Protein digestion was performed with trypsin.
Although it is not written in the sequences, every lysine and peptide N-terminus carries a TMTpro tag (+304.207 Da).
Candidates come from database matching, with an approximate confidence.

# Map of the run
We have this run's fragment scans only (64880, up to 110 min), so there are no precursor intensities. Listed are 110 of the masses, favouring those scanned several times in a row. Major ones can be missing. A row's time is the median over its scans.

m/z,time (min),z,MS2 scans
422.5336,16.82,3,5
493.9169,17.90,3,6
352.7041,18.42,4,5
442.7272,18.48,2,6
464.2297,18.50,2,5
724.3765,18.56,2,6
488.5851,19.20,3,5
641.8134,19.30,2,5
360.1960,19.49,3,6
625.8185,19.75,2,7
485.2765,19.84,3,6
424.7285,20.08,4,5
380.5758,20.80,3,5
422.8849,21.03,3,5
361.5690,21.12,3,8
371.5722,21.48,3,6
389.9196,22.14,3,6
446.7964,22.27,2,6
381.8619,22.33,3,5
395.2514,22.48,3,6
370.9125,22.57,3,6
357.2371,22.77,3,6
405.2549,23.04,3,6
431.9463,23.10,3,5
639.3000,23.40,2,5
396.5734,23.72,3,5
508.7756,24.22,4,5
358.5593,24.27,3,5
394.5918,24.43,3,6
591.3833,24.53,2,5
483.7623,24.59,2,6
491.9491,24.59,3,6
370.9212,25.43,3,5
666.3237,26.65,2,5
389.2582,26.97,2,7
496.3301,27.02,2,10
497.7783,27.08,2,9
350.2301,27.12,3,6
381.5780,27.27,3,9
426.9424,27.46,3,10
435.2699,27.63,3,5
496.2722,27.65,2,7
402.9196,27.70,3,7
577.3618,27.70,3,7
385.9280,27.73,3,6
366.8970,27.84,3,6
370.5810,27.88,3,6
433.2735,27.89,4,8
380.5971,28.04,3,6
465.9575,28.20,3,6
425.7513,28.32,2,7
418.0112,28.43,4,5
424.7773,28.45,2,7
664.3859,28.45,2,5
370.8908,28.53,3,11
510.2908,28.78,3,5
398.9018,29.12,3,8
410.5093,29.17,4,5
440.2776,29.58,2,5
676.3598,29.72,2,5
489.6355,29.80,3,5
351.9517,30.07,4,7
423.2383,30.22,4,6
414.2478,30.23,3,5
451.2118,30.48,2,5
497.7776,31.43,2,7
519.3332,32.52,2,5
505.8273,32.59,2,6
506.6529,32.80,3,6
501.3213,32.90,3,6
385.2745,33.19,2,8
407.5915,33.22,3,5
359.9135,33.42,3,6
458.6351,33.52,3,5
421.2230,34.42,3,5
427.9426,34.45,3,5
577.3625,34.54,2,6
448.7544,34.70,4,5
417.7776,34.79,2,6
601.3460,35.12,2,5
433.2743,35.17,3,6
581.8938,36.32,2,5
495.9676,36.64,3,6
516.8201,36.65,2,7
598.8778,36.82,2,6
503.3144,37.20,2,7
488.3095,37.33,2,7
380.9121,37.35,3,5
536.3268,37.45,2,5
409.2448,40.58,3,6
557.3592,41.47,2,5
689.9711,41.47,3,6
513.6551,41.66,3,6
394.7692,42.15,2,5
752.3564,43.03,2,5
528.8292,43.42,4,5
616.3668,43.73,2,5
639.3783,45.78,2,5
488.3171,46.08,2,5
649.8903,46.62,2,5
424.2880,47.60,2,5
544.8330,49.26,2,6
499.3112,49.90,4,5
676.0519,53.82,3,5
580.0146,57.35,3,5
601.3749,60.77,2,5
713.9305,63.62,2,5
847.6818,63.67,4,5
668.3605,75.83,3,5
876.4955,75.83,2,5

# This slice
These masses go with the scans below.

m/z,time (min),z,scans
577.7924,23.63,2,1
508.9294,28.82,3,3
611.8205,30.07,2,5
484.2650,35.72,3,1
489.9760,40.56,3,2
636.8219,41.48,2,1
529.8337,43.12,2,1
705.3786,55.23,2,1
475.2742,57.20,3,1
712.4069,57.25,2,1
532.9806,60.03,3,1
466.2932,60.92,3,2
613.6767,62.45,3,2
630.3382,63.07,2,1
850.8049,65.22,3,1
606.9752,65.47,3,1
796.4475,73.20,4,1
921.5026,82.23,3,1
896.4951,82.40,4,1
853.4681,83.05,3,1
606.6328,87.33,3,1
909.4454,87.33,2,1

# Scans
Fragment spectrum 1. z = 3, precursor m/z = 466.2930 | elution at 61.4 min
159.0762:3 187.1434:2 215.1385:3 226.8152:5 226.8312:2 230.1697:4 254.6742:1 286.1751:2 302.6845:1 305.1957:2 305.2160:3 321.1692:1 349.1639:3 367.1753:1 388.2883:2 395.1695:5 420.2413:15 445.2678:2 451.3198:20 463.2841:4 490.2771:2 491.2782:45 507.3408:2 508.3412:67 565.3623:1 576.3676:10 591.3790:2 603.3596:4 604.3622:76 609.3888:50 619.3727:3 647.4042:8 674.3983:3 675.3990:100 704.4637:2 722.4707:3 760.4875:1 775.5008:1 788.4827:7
Candidate: DALAITGK
Match confidence: 99%
Marked peaks: 159.08 (int(TG)); 187.14 (int(IT-CO)); 215.14 (int(IT)); 254.67 (y2++); 286.18 (int(AIT)); 305.20 (y3++); 305.22 (whole tag); 420.24 (b1); 451.32 (y1); 463.28 (a2); 491.28 (b2); 508.34 (y2); 576.37 (a3); 591.38 (y3-H2O); 604.36 (b3); 609.39 (y3); 647.40 (a4); 675.40 (b4); 704.46 (y4-H2O); 722.47 (y4); 760.49 (a5); 775.50 (y5-H2O); 788.48 (b5)

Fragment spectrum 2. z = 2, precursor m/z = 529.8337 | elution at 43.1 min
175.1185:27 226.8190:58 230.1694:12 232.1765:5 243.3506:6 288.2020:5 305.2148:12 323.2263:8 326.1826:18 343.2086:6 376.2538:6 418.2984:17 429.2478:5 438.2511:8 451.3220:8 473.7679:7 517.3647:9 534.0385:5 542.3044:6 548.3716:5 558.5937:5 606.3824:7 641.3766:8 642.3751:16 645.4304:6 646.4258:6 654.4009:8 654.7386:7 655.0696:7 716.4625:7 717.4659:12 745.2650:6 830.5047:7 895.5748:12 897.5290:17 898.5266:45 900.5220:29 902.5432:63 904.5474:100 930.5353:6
Candidate: IVAGAPAR
Match confidence: 98%
Marked peaks: 175.12 (y1); 305.21 (whole tag); 326.18 (y3-NH3); 343.21 (y3); 418.30 (b1); 517.36 (b2); 542.30 (y6); 641.38 (y7); 645.43 (b4); 716.46 (b5)

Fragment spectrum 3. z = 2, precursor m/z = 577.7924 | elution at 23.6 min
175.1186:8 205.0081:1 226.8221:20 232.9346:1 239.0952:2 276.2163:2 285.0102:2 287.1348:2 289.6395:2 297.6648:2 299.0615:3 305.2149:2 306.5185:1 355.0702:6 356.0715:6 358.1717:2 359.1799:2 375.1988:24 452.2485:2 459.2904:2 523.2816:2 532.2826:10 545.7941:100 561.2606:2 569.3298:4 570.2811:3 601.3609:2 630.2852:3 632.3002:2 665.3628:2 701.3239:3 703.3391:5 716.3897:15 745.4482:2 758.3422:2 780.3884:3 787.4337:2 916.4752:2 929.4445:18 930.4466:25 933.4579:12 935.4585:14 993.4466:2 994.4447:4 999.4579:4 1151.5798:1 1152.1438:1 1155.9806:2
Candidate: M(+15.99)AAADAER
Match confidence: 99%
Marked peaks: 175.12 (y1); 287.13 (y2-NH3); 305.21 (whole tag); 358.17 (y3-NH3); 375.20 (y3); 452.25 (b1); 459.29 (b2-CH4SO); 523.28 (b2); 545.79 (parent-CH4SO++); 561.26 (y5); 601.36 (b4-CH4SO); 632.30 (y6); 665.36 (b4); 703.34 (y7); 716.39 (b5-CH4SO); 780.39 (b5); 916.48 (b7-CH4SO)

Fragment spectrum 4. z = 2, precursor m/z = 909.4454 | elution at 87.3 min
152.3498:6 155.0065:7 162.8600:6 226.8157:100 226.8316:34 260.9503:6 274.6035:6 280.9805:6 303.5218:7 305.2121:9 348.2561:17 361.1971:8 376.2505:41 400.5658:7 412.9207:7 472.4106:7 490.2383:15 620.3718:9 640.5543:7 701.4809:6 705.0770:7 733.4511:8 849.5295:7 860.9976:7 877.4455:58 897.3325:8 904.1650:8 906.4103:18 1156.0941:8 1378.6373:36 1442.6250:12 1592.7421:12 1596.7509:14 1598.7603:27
Candidate: APFLDM(+15.99)AFDEWR
Match confidence: 90%
Marked peaks: 305.21 (whole tag); 348.26 (a1); 361.20 (y2); 376.25 (b1); 490.24 (y3); 620.37 (b3); 733.45 (b4); 877.45 (parent-CH4SO++); 906.41 (y7-CH4SO); 1378.64 (y11-CH4SO); 1442.63 (y11)

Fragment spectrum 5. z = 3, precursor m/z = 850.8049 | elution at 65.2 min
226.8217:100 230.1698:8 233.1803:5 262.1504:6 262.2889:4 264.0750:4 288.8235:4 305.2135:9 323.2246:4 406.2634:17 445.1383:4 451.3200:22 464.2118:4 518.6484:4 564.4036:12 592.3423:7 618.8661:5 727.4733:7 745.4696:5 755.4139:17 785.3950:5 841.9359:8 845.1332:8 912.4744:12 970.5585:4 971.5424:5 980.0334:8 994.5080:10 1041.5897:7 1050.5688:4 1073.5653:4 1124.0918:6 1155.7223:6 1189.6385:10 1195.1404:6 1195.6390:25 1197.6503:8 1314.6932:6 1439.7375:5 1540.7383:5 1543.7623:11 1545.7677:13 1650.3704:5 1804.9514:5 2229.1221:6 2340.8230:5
Candidate: TWPKDSADANEYLK
Match confidence: 99%
Marked peaks: 305.21 (whole tag); 406.26 (b1); 451.32 (y1); 564.40 (y2); 592.34 (b2); 618.87 (b5++); 727.47 (y3); 755.41 (b8++); 845.13 (parent-NH3+++); 912.47 (b11++); 970.56 (y5); 980.03 (y12++); 1041.59 (y6); 1314.69 (y9)

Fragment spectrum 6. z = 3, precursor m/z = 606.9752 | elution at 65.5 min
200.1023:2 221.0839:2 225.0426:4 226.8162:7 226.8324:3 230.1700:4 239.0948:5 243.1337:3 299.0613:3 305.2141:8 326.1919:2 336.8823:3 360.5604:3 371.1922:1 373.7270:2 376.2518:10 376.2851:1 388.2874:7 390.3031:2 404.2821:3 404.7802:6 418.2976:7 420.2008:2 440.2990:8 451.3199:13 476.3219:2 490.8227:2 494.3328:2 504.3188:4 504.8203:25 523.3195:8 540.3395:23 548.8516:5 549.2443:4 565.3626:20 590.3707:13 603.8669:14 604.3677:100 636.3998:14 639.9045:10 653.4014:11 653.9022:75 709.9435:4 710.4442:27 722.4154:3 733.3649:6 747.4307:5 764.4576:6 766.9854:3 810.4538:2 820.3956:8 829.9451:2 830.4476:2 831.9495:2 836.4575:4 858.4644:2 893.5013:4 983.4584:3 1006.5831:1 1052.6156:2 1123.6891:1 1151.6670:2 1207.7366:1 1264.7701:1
Candidate: AFQANYSALEMNR
Match confidence: 60%
Close rivals: AFQANYSAIEMNR 30%
The sequence fits with Ile and with Leu.
Marked peaks (top candidate): 305.21 (whole tag); 376.25 (b1); 420.20 (y3); 523.32 (b2); 549.24 (y4); 722.42 (b4); 733.36 (y6); 820.40 (y7); 836.46 (b5); 983.46 (y8)
Likely also present: AKAEAQVIIEQANK [z=4] - 451.32 (y1); 565.36 (y2); 636.40 (y3); 764.46 (y4); 893.50 (y5); 1006.58 (y6)

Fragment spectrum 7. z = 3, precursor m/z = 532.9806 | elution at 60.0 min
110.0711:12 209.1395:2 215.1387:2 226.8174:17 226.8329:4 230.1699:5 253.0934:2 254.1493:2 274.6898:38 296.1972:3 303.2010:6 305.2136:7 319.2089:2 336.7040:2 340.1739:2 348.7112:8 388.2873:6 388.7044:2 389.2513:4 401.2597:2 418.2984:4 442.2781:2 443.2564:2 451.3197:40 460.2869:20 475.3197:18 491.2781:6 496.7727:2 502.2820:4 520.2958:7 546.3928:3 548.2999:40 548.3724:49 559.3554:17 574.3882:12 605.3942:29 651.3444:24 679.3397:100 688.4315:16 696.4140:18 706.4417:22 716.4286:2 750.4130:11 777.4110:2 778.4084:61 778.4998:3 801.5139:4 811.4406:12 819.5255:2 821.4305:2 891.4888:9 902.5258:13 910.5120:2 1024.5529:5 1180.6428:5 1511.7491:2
Candidate: GEGMVLTGPK
Match confidence: 99%
Marked peaks: 215.14 (int(LT)); 274.69 (y2++); 303.20 (y3++); 305.21 (whole tag); 401.26 (y5-H2O++); 451.32 (y1); 491.28 (b2); 548.30 (b3); 548.37 (y2); 605.39 (y3); 651.34 (a4); 679.34 (b4); 688.43 (y4-H2O); 706.44 (y4); 750.41 (a5); 778.41 (b5); 801.51 (y5-H2O); 819.53 (y5); 891.49 (b6)

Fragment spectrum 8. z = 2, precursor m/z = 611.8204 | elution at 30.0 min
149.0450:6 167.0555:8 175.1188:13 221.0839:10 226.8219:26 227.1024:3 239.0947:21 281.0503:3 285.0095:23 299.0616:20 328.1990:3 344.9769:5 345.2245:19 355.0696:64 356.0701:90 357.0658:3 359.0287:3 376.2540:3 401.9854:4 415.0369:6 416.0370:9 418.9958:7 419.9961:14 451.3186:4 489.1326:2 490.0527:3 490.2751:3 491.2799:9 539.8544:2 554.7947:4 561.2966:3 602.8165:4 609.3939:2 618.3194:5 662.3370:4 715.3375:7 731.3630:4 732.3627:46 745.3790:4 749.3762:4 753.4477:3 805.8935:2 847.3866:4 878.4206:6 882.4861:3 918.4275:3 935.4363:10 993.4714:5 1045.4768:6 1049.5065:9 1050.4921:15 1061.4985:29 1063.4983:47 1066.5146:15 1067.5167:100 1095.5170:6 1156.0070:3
Candidate: ADNGSEGLR
Match confidence: 99%
Marked peaks: 175.12 (y1); 328.20 (y3-NH3); 345.22 (y3); 376.25 (b1); 491.28 (b2); 561.30 (y5); 602.82 (parent-H2O++); 618.32 (y6); 662.34 (b4); 715.34 (y7-NH3); 731.36 (b5-H2O); 732.36 (y7); 749.38 (b5); 847.39 (y8); 878.42 (b6); 918.43 (b7-NH3); 935.44 (b7)

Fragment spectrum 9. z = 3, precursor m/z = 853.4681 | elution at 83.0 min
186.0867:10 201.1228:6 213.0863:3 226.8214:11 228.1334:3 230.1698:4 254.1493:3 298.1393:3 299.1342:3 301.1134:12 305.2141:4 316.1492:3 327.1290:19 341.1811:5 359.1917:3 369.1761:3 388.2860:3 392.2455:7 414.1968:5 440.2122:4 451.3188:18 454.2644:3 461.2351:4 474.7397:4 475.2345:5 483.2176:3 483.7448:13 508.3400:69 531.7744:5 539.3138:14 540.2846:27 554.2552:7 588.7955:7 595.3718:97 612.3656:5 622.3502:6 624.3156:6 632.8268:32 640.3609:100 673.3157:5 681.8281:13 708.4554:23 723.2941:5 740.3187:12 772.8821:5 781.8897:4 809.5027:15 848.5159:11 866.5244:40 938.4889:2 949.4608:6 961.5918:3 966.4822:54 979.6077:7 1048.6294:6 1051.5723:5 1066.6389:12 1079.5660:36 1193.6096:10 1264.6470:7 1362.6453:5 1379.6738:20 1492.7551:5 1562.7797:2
Candidate: SFTPDNINADISLGTLSGK
Match confidence: 99%
Marked peaks: 186.09 (int(NA)); 201.12 (int(IS)); 213.09 (int(PD)); 228.13 (int(NI)); 298.14 (int(DIS-H2O)); 301.11 (int(NAD)); 305.21 (whole tag); 316.15 (int(DIS)); 327.13 (int(PDN)); 359.19 (int(SLGT)); 392.25 (b1); 414.20 (int(INAD)); 440.21 (int(PDNI)); 451.32 (y1); 508.34 (y2); 539.31 (b2); 554.26 (int(PDNIN)); 595.37 (y3); 612.37 (a3); 622.35 (b3-H2O); 640.36 (b3); 708.46 (y4); 809.50 (y5); 848.52 (y6-H2O); 866.52 (y6); 938.49 (a6); 949.46 (b6-NH3); 961.59 (y7-H2O); 966.48 (b6); 979.61 (y7); 1048.63 (y8-H2O); 1051.57 (a7); 1066.64 (y8); 1079.57 (b7); 1193.61 (b8); 1264.65 (b9); 1362.65 (b10-NH3); 1379.67 (b10); 1492.76 (b11)

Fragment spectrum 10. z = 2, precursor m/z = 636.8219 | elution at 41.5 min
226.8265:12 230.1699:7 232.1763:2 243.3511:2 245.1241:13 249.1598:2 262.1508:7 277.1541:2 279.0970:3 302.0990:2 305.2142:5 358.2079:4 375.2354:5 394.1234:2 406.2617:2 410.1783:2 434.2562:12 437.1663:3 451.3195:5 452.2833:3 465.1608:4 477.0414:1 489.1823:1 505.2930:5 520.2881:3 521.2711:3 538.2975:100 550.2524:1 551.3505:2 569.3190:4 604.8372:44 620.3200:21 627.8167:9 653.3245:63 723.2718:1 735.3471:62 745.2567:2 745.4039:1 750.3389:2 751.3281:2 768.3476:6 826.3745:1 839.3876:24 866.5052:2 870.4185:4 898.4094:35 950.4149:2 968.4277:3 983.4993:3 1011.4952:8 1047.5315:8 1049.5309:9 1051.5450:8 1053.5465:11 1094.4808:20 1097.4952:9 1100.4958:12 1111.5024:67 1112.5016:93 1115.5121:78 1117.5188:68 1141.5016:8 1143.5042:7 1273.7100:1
Candidate: EADDYISR
Match confidence: 99%
Marked peaks: 245.12 (y2-NH3); 249.16 (int(YI-CO)); 262.15 (y2); 277.15 (int(YI)); 279.10 (int(DY)); 302.10 (int(ADD)); 305.21 (whole tag); 358.21 (y3-NH3); 375.24 (y3); 394.12 (int(DDY)); 406.26 (a1); 434.26 (b1); 465.16 (int(ADDY)); 505.29 (b2); 520.29 (y4-H2O); 521.27 (y4-NH3); 538.30 (y4); 620.32 (b3); 627.82 (parent-H2O++); 653.32 (y5); 735.35 (b4); 750.34 (y6-H2O); 751.33 (y6-NH3); 768.35 (y6); 839.39 (y7); 870.42 (a5); 898.41 (b5); 983.50 (a6); 1011.50 (b6)

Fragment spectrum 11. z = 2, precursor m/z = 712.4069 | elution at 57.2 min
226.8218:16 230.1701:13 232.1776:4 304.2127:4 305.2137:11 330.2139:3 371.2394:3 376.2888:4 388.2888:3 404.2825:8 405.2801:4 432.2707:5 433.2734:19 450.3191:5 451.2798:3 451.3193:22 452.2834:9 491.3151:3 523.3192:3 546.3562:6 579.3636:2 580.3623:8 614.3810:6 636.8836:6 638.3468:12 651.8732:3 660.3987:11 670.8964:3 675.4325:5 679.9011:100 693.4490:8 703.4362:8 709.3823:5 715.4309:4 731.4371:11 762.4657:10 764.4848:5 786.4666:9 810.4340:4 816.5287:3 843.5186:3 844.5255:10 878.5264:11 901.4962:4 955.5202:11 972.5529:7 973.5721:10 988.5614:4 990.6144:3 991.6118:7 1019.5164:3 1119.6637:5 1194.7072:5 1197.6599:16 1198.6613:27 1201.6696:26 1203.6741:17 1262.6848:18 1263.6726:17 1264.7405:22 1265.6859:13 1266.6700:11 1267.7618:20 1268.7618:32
Candidate: FADATYK
Match confidence: 90%
Marked peaks: 305.21 (whole tag); 451.32 (y1); 452.28 (b1); 523.32 (b2); 614.38 (y2); 638.35 (b3); 709.38 (b4); 715.43 (y3); 786.47 (y4); 810.43 (b5); 901.50 (y5)
Likely also present: QLNALEK [z=2] - 546.36 (b2); 580.36 (y2); 660.40 (b3); 693.45 (y3); 731.44 (b4); 764.48 (y4); 844.53 (b5); 878.53 (y5); 991.61 (y6)

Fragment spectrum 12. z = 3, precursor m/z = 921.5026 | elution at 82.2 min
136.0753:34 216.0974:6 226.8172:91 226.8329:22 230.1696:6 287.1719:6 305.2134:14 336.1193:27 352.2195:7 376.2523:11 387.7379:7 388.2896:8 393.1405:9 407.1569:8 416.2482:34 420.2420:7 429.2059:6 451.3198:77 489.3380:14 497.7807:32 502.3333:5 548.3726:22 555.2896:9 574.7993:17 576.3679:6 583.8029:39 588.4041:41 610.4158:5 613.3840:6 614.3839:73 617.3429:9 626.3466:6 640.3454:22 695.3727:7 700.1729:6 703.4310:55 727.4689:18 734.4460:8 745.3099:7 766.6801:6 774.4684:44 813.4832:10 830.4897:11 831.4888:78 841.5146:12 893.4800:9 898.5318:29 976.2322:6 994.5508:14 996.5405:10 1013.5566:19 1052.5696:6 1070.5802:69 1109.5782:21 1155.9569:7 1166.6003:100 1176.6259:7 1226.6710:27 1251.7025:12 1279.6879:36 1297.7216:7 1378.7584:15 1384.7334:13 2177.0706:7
Candidate: ALVDAGYDGIVSAGVGN(+0.98)GNLYK
Match confidence: 99%
Marked peaks: 136.08 (Y immonium); 216.10 (int(SAG)); 305.21 (whole tag); 336.12 (int(GYD)); 376.25 (b1); 393.14 (int(GYDG)); 407.16 (int(DAGY)); 451.32 (y1); 489.34 (b2); 588.40 (b3); 614.38 (y2); 703.43 (b4); 727.47 (y3); 774.47 (b5); 813.48 (b6-H2O); 831.49 (b6); 841.51 (y4); 898.53 (y5); 994.55 (b7); 996.54 (y6-NH3); 1013.56 (y6); 1070.58 (y7); 1109.58 (b8); 1166.60 (b9); 1226.67 (y9); 1279.69 (b10); 1378.76 (b11); 1384.73 (y11)

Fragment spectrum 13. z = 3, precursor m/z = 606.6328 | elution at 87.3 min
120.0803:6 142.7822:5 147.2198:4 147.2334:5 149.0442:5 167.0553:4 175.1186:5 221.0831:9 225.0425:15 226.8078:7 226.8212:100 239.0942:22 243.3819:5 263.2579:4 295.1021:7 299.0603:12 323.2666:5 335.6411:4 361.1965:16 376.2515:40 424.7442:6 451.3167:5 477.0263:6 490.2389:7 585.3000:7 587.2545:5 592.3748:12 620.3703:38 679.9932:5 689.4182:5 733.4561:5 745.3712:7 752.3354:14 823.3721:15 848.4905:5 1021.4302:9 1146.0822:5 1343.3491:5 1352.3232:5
Same neutral mass as scan 4, at another charge and at about the same time. Recurring here: that scan's b1, b3, b4, y2 and y3.
Candidate: APFLDM(+15.99)AFDEWR
Match confidence: 99%
Marked peaks: 120.08 (F immonium); 175.12 (y1); 361.20 (y2); 376.25 (b1); 490.24 (y3); 585.30 (parent-CH4SO+++); 587.25 (y4-H2O); 592.37 (a3); 620.37 (b3); 733.46 (b4); 752.34 (y5); 823.37 (y6); 848.49 (b5); 1021.43 (y8-CH4SO)

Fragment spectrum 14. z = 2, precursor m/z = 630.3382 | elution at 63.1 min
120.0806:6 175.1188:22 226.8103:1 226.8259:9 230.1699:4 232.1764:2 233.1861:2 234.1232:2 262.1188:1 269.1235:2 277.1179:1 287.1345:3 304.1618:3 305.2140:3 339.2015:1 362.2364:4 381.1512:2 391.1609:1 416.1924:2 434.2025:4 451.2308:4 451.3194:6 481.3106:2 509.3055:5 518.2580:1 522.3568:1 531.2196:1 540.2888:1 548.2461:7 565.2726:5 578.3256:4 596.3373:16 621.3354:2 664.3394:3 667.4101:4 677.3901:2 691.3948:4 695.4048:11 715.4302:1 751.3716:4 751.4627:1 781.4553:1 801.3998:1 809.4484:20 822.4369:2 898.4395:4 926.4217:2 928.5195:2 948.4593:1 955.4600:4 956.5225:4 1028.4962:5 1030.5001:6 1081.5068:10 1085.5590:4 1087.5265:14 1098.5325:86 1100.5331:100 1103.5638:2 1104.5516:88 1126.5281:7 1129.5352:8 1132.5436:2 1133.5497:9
Candidate: GFSVNFER
Match confidence: 99%
Marked peaks: 120.08 (F immonium); 175.12 (y1); 287.13 (y2-NH3); 304.16 (y2); 305.21 (whole tag); 362.24 (b1); 391.16 (int(NFE)); 434.20 (y3-NH3); 451.23 (y3); 481.31 (a2); 509.31 (b2); 548.25 (y4-NH3); 565.27 (y4); 578.33 (b3-H2O); 596.34 (b3); 621.34 (parent-H2O++); 664.34 (y5); 667.41 (a4); 677.39 (b4-H2O); 695.40 (b4); 751.37 (y6); 781.46 (a5); 809.45 (b5); 898.44 (y7); 928.52 (a6); 956.52 (b6); 1085.56 (b7)

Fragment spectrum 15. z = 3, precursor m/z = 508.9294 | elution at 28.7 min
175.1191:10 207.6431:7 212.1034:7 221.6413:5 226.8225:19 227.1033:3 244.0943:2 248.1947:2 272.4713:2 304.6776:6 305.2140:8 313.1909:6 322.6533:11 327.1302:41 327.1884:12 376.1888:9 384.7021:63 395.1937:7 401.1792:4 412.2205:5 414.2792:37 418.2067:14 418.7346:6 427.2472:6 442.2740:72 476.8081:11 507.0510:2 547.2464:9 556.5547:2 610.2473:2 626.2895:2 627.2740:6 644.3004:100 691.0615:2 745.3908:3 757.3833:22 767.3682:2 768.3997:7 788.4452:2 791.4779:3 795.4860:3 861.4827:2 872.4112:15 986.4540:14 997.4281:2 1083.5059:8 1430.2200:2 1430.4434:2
Candidate: HPNDIPENER
Match confidence: 99%
Marked peaks: 175.12 (y1); 212.10 (int(PN)); 221.64 (b1++); 227.10 (int(PE)); 244.09 (int(EN)); 305.21 (whole tag); 322.65 (y5++); 327.13 (int(PND)); 327.19 (b3++); 376.19 (b4-NH3++); 384.70 (b4++); 401.18 (y3-NH3); 414.28 (a1); 418.21 (y3); 442.27 (b1); 547.25 (y4); 626.29 (y5-H2O); 627.27 (y5-NH3); 644.30 (y5); 757.38 (y6); 768.40 (b4); 872.41 (y7); 986.45 (y8); 1083.51 (y9)

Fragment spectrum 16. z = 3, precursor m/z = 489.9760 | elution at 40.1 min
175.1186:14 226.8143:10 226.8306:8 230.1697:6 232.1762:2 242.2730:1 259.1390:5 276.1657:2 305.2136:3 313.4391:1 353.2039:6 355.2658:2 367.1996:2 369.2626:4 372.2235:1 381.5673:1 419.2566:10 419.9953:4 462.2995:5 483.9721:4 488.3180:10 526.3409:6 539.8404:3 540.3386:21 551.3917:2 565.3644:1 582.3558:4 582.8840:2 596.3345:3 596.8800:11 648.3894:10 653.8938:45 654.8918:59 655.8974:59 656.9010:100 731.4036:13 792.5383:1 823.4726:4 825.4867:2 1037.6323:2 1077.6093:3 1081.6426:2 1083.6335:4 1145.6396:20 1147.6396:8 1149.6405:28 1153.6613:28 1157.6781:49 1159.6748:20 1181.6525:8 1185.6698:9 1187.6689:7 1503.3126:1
Candidate: KGGEVLTR
Match confidence: 90%
Marked peaks: 175.12 (y1); 259.14 (y2-NH3); 276.17 (y2); 305.21 (whole tag); 369.26 (b1++); 372.22 (y3-NH3); 483.97 (parent-H2O+++); 488.32 (y4); 540.34 (b5++); 596.88 (b6++); 731.40 (y7)

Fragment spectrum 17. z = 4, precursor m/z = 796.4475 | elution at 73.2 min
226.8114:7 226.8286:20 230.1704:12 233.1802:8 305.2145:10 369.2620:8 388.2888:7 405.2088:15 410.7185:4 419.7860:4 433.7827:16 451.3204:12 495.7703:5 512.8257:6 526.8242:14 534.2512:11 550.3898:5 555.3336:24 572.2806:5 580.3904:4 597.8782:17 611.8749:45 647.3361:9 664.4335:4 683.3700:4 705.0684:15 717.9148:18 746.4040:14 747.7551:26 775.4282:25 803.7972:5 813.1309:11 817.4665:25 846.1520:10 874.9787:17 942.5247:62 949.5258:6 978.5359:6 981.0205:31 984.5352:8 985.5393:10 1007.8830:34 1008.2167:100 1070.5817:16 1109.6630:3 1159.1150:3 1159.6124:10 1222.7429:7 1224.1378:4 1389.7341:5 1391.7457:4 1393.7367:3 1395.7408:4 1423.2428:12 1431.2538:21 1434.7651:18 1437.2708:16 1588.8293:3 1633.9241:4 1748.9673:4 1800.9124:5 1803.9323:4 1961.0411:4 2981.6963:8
Candidate: KEWGLPDDMKQPVVIETER
Match confidence: 99%
Marked peaks: 305.21 (whole tag); 369.26 (b1++); 405.21 (y3); 433.78 (b2++); 526.82 (b3++); 534.25 (y4); 555.33 (b4++); 611.87 (b5++); 647.34 (y5); 705.07 (b10+++); 717.91 (b7++); 746.40 (y6); 747.76 (b11+++); 775.43 (b8++); 813.13 (b13+++); 817.47 (y11++); 846.15 (b14+++); 874.98 (y12++); 942.52 (y8); 981.02 (y14++); 1070.58 (y9); 1109.66 (b4); 1159.12 (y17++); 1222.74 (b5); 1633.92 (y11); 1748.97 (y12); 1961.04 (y14)

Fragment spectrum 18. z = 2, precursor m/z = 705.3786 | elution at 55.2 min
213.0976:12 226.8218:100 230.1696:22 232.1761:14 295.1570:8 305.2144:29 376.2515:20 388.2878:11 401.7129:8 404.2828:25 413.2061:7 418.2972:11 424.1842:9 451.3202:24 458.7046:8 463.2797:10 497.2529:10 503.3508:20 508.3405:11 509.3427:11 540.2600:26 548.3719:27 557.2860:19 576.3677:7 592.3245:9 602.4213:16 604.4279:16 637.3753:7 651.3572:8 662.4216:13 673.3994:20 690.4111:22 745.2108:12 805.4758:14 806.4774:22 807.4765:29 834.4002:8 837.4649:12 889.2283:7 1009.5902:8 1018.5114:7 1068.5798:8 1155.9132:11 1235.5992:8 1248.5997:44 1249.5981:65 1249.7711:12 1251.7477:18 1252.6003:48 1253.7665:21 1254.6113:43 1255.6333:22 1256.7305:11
Candidate: SALNYPPMGR
Match confidence: 70%
Marked peaks: 305.21 (whole tag); 463.28 (b2); 540.26 (y5-NH3); 548.37 (a3); 557.29 (y5); 576.37 (b3); 690.41 (b4); 834.40 (y7); 1018.51 (y9)

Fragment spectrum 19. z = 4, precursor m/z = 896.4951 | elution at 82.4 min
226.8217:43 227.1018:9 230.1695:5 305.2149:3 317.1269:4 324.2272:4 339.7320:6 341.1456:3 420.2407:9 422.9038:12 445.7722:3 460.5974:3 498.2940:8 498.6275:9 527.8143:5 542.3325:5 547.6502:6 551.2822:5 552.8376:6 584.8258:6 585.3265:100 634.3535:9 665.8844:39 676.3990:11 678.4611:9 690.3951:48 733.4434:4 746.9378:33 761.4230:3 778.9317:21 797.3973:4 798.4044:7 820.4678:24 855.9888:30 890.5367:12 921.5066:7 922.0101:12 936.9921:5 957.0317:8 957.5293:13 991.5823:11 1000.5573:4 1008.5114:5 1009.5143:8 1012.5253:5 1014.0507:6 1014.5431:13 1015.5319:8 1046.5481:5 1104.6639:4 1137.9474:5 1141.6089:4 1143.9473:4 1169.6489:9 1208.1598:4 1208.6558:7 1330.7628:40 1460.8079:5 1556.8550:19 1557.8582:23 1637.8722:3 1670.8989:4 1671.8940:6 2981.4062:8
Candidate: DMAKDPIIFAMANPEPEITPDKAR
Match confidence: 99%
Marked peaks: 226.82 (y3+++); 227.10 (int(PE)); 305.21 (whole tag); 317.13 (int(MAN)); 324.23 (int(PII)); 339.73 (y3++); 341.15 (int(NPE)); 420.24 (b1); 445.77 (y5++); 527.81 (b4++); 542.33 (int(PIIFA)); 551.28 (b2); 552.84 (y7++); 585.33 (b5++); 665.88 (y9++); 678.46 (y3); 690.40 (b7++); 746.94 (b8++); 778.93 (y11++); 820.47 (b9++); 855.99 (b10++); 890.54 (y5); 921.51 (b11++); 922.01 (b11++ isotope); 936.99 (y14++); 957.03 (b12++); 957.53 (b12++ isotope); 991.58 (y6); 1014.05 (b13++); 1104.66 (y7); 1169.65 (b5); 1330.76 (y9); 1556.86 (y11); 1557.86 (y11 isotope); 1670.90 (y12); 1671.89 (y12 isotope)

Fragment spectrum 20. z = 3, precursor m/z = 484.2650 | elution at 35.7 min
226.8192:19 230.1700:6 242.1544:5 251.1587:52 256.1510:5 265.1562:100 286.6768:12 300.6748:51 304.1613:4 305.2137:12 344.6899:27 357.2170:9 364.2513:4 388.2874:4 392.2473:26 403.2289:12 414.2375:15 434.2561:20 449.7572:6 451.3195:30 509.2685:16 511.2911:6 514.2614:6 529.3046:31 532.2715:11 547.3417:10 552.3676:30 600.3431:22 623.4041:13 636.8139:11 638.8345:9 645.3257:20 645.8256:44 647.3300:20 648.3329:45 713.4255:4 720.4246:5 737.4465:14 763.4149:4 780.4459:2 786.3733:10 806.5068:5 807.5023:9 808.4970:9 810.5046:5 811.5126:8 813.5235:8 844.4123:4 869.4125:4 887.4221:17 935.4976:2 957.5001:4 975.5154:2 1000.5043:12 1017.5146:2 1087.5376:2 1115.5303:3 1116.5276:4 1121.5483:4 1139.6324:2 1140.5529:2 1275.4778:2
Candidate: ELTDREVER
Match confidence: 99%
Marked peaks: 304.16 (y2); 305.21 (whole tag); 344.69 (y5++); 403.23 (y3); 434.26 (b1); 509.27 (y8++); 514.26 (y4-H2O); 532.27 (y4); 547.34 (b2); 638.83 (b8++); 763.41 (b4); 786.37 (y6-NH3); 887.42 (y7-NH3); 1000.50 (y8-NH3)
Likely also present: SHALNATK [z=3] - 451.32 (y1); 529.30 (b2); 552.37 (y2); 600.34 (b3); 623.40 (y3); 713.43 (b4); 737.45 (y4)

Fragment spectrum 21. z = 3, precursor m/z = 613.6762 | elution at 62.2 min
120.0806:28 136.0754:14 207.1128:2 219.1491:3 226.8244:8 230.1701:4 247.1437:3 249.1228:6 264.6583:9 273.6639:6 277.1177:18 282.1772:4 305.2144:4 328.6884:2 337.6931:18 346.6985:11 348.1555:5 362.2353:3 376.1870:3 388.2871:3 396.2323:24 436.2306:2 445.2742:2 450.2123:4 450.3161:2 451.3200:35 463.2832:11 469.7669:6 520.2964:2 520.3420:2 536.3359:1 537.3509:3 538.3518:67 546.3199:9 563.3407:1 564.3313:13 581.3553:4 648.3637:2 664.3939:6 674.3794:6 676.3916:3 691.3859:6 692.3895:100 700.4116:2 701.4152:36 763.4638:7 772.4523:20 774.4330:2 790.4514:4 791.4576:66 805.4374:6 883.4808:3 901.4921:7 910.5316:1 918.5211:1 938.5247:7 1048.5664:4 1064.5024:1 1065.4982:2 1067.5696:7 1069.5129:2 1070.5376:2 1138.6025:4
Candidate: GTTQVFEAYSK
Match confidence: 99%
Marked peaks: 120.08 (F immonium); 136.08 (Y immonium); 219.15 (int(VF-CO)); 247.14 (int(VF)); 249.12 (int(FE-CO)); 277.12 (int(FE)); 305.21 (whole tag); 348.16 (int(FEA)); 362.24 (b1); 376.19 (int(VFE)); 445.27 (b2-H2O); 451.32 (y1); 463.28 (b2); 520.34 (y2-H2O); 536.34 (a3); 538.35 (y2); 546.32 (b3-H2O); 564.33 (b3); 664.39 (a4); 674.38 (b4-H2O); 692.39 (b4); 701.42 (y3); 763.46 (a5); 772.45 (y4); 774.43 (b5-NH3); 791.46 (b5); 883.48 (y5-H2O); 901.49 (y5); 910.53 (a6); 938.52 (b6); 1048.57 (y6); 1067.57 (b7); 1138.60 (b8)

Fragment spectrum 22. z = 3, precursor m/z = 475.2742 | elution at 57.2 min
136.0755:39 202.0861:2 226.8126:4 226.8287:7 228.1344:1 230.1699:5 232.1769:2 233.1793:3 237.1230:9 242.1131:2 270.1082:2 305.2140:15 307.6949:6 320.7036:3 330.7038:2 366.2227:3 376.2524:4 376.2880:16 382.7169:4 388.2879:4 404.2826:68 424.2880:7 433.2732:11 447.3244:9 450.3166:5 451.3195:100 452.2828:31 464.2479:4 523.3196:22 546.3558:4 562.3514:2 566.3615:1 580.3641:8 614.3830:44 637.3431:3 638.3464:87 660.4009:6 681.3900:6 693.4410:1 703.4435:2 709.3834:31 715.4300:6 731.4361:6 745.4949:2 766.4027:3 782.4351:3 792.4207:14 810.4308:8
Same neutral mass as scan 11, at another charge and at about the same time. Shared peaks include scan 11's b1, b2, b3, b4, b5, y1, y2 and y3.
Candidate: FADATYK
Match confidence: 99%
Marked peaks: 136.08 (Y immonium); 305.21 (whole tag); 307.69 (y2++); 424.29 (a1); 451.32 (y1); 452.28 (b1); 523.32 (b2); 614.38 (y2); 638.35 (b3); 681.39 (a4); 709.38 (b4); 715.43 (y3); 782.44 (a5); 792.42 (b5-H2O); 810.43 (b5)

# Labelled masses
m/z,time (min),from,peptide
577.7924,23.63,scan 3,M(+15.99)AAADAER
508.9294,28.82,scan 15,HPNDIPENER
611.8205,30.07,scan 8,ADNGSEGLR
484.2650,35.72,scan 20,ELTDREVER
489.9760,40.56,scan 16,KGGEVLTR
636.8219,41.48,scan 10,EADDYISR
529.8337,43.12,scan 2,IVAGAPAR
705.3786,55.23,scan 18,SALNYPPMGR (uncertain)
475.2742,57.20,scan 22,FADATYK
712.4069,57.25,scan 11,FADATYK
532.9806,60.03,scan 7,GEGMVLTGPK
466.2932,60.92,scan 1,DALAITGK
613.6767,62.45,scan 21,GTTQVFEAYSK
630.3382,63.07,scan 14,GFSVNFER
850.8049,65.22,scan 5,TWPKDSADANEYLK
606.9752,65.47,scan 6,AFQANYSALEMNR (I or L uncertain)
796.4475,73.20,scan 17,KEWGLPDDMKQPVVIETER
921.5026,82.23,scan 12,ALVDAGYDGIVSAGVGN(+0.98)GNLYK
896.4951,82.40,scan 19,DMAKDPIIFAMANPEPEITPDKAR
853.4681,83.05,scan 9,SFTPDNINADISLGTLSGK
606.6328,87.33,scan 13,APFLDM(+15.99)AFDEWR
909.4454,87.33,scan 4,APFLDM(+15.99)AFDEWR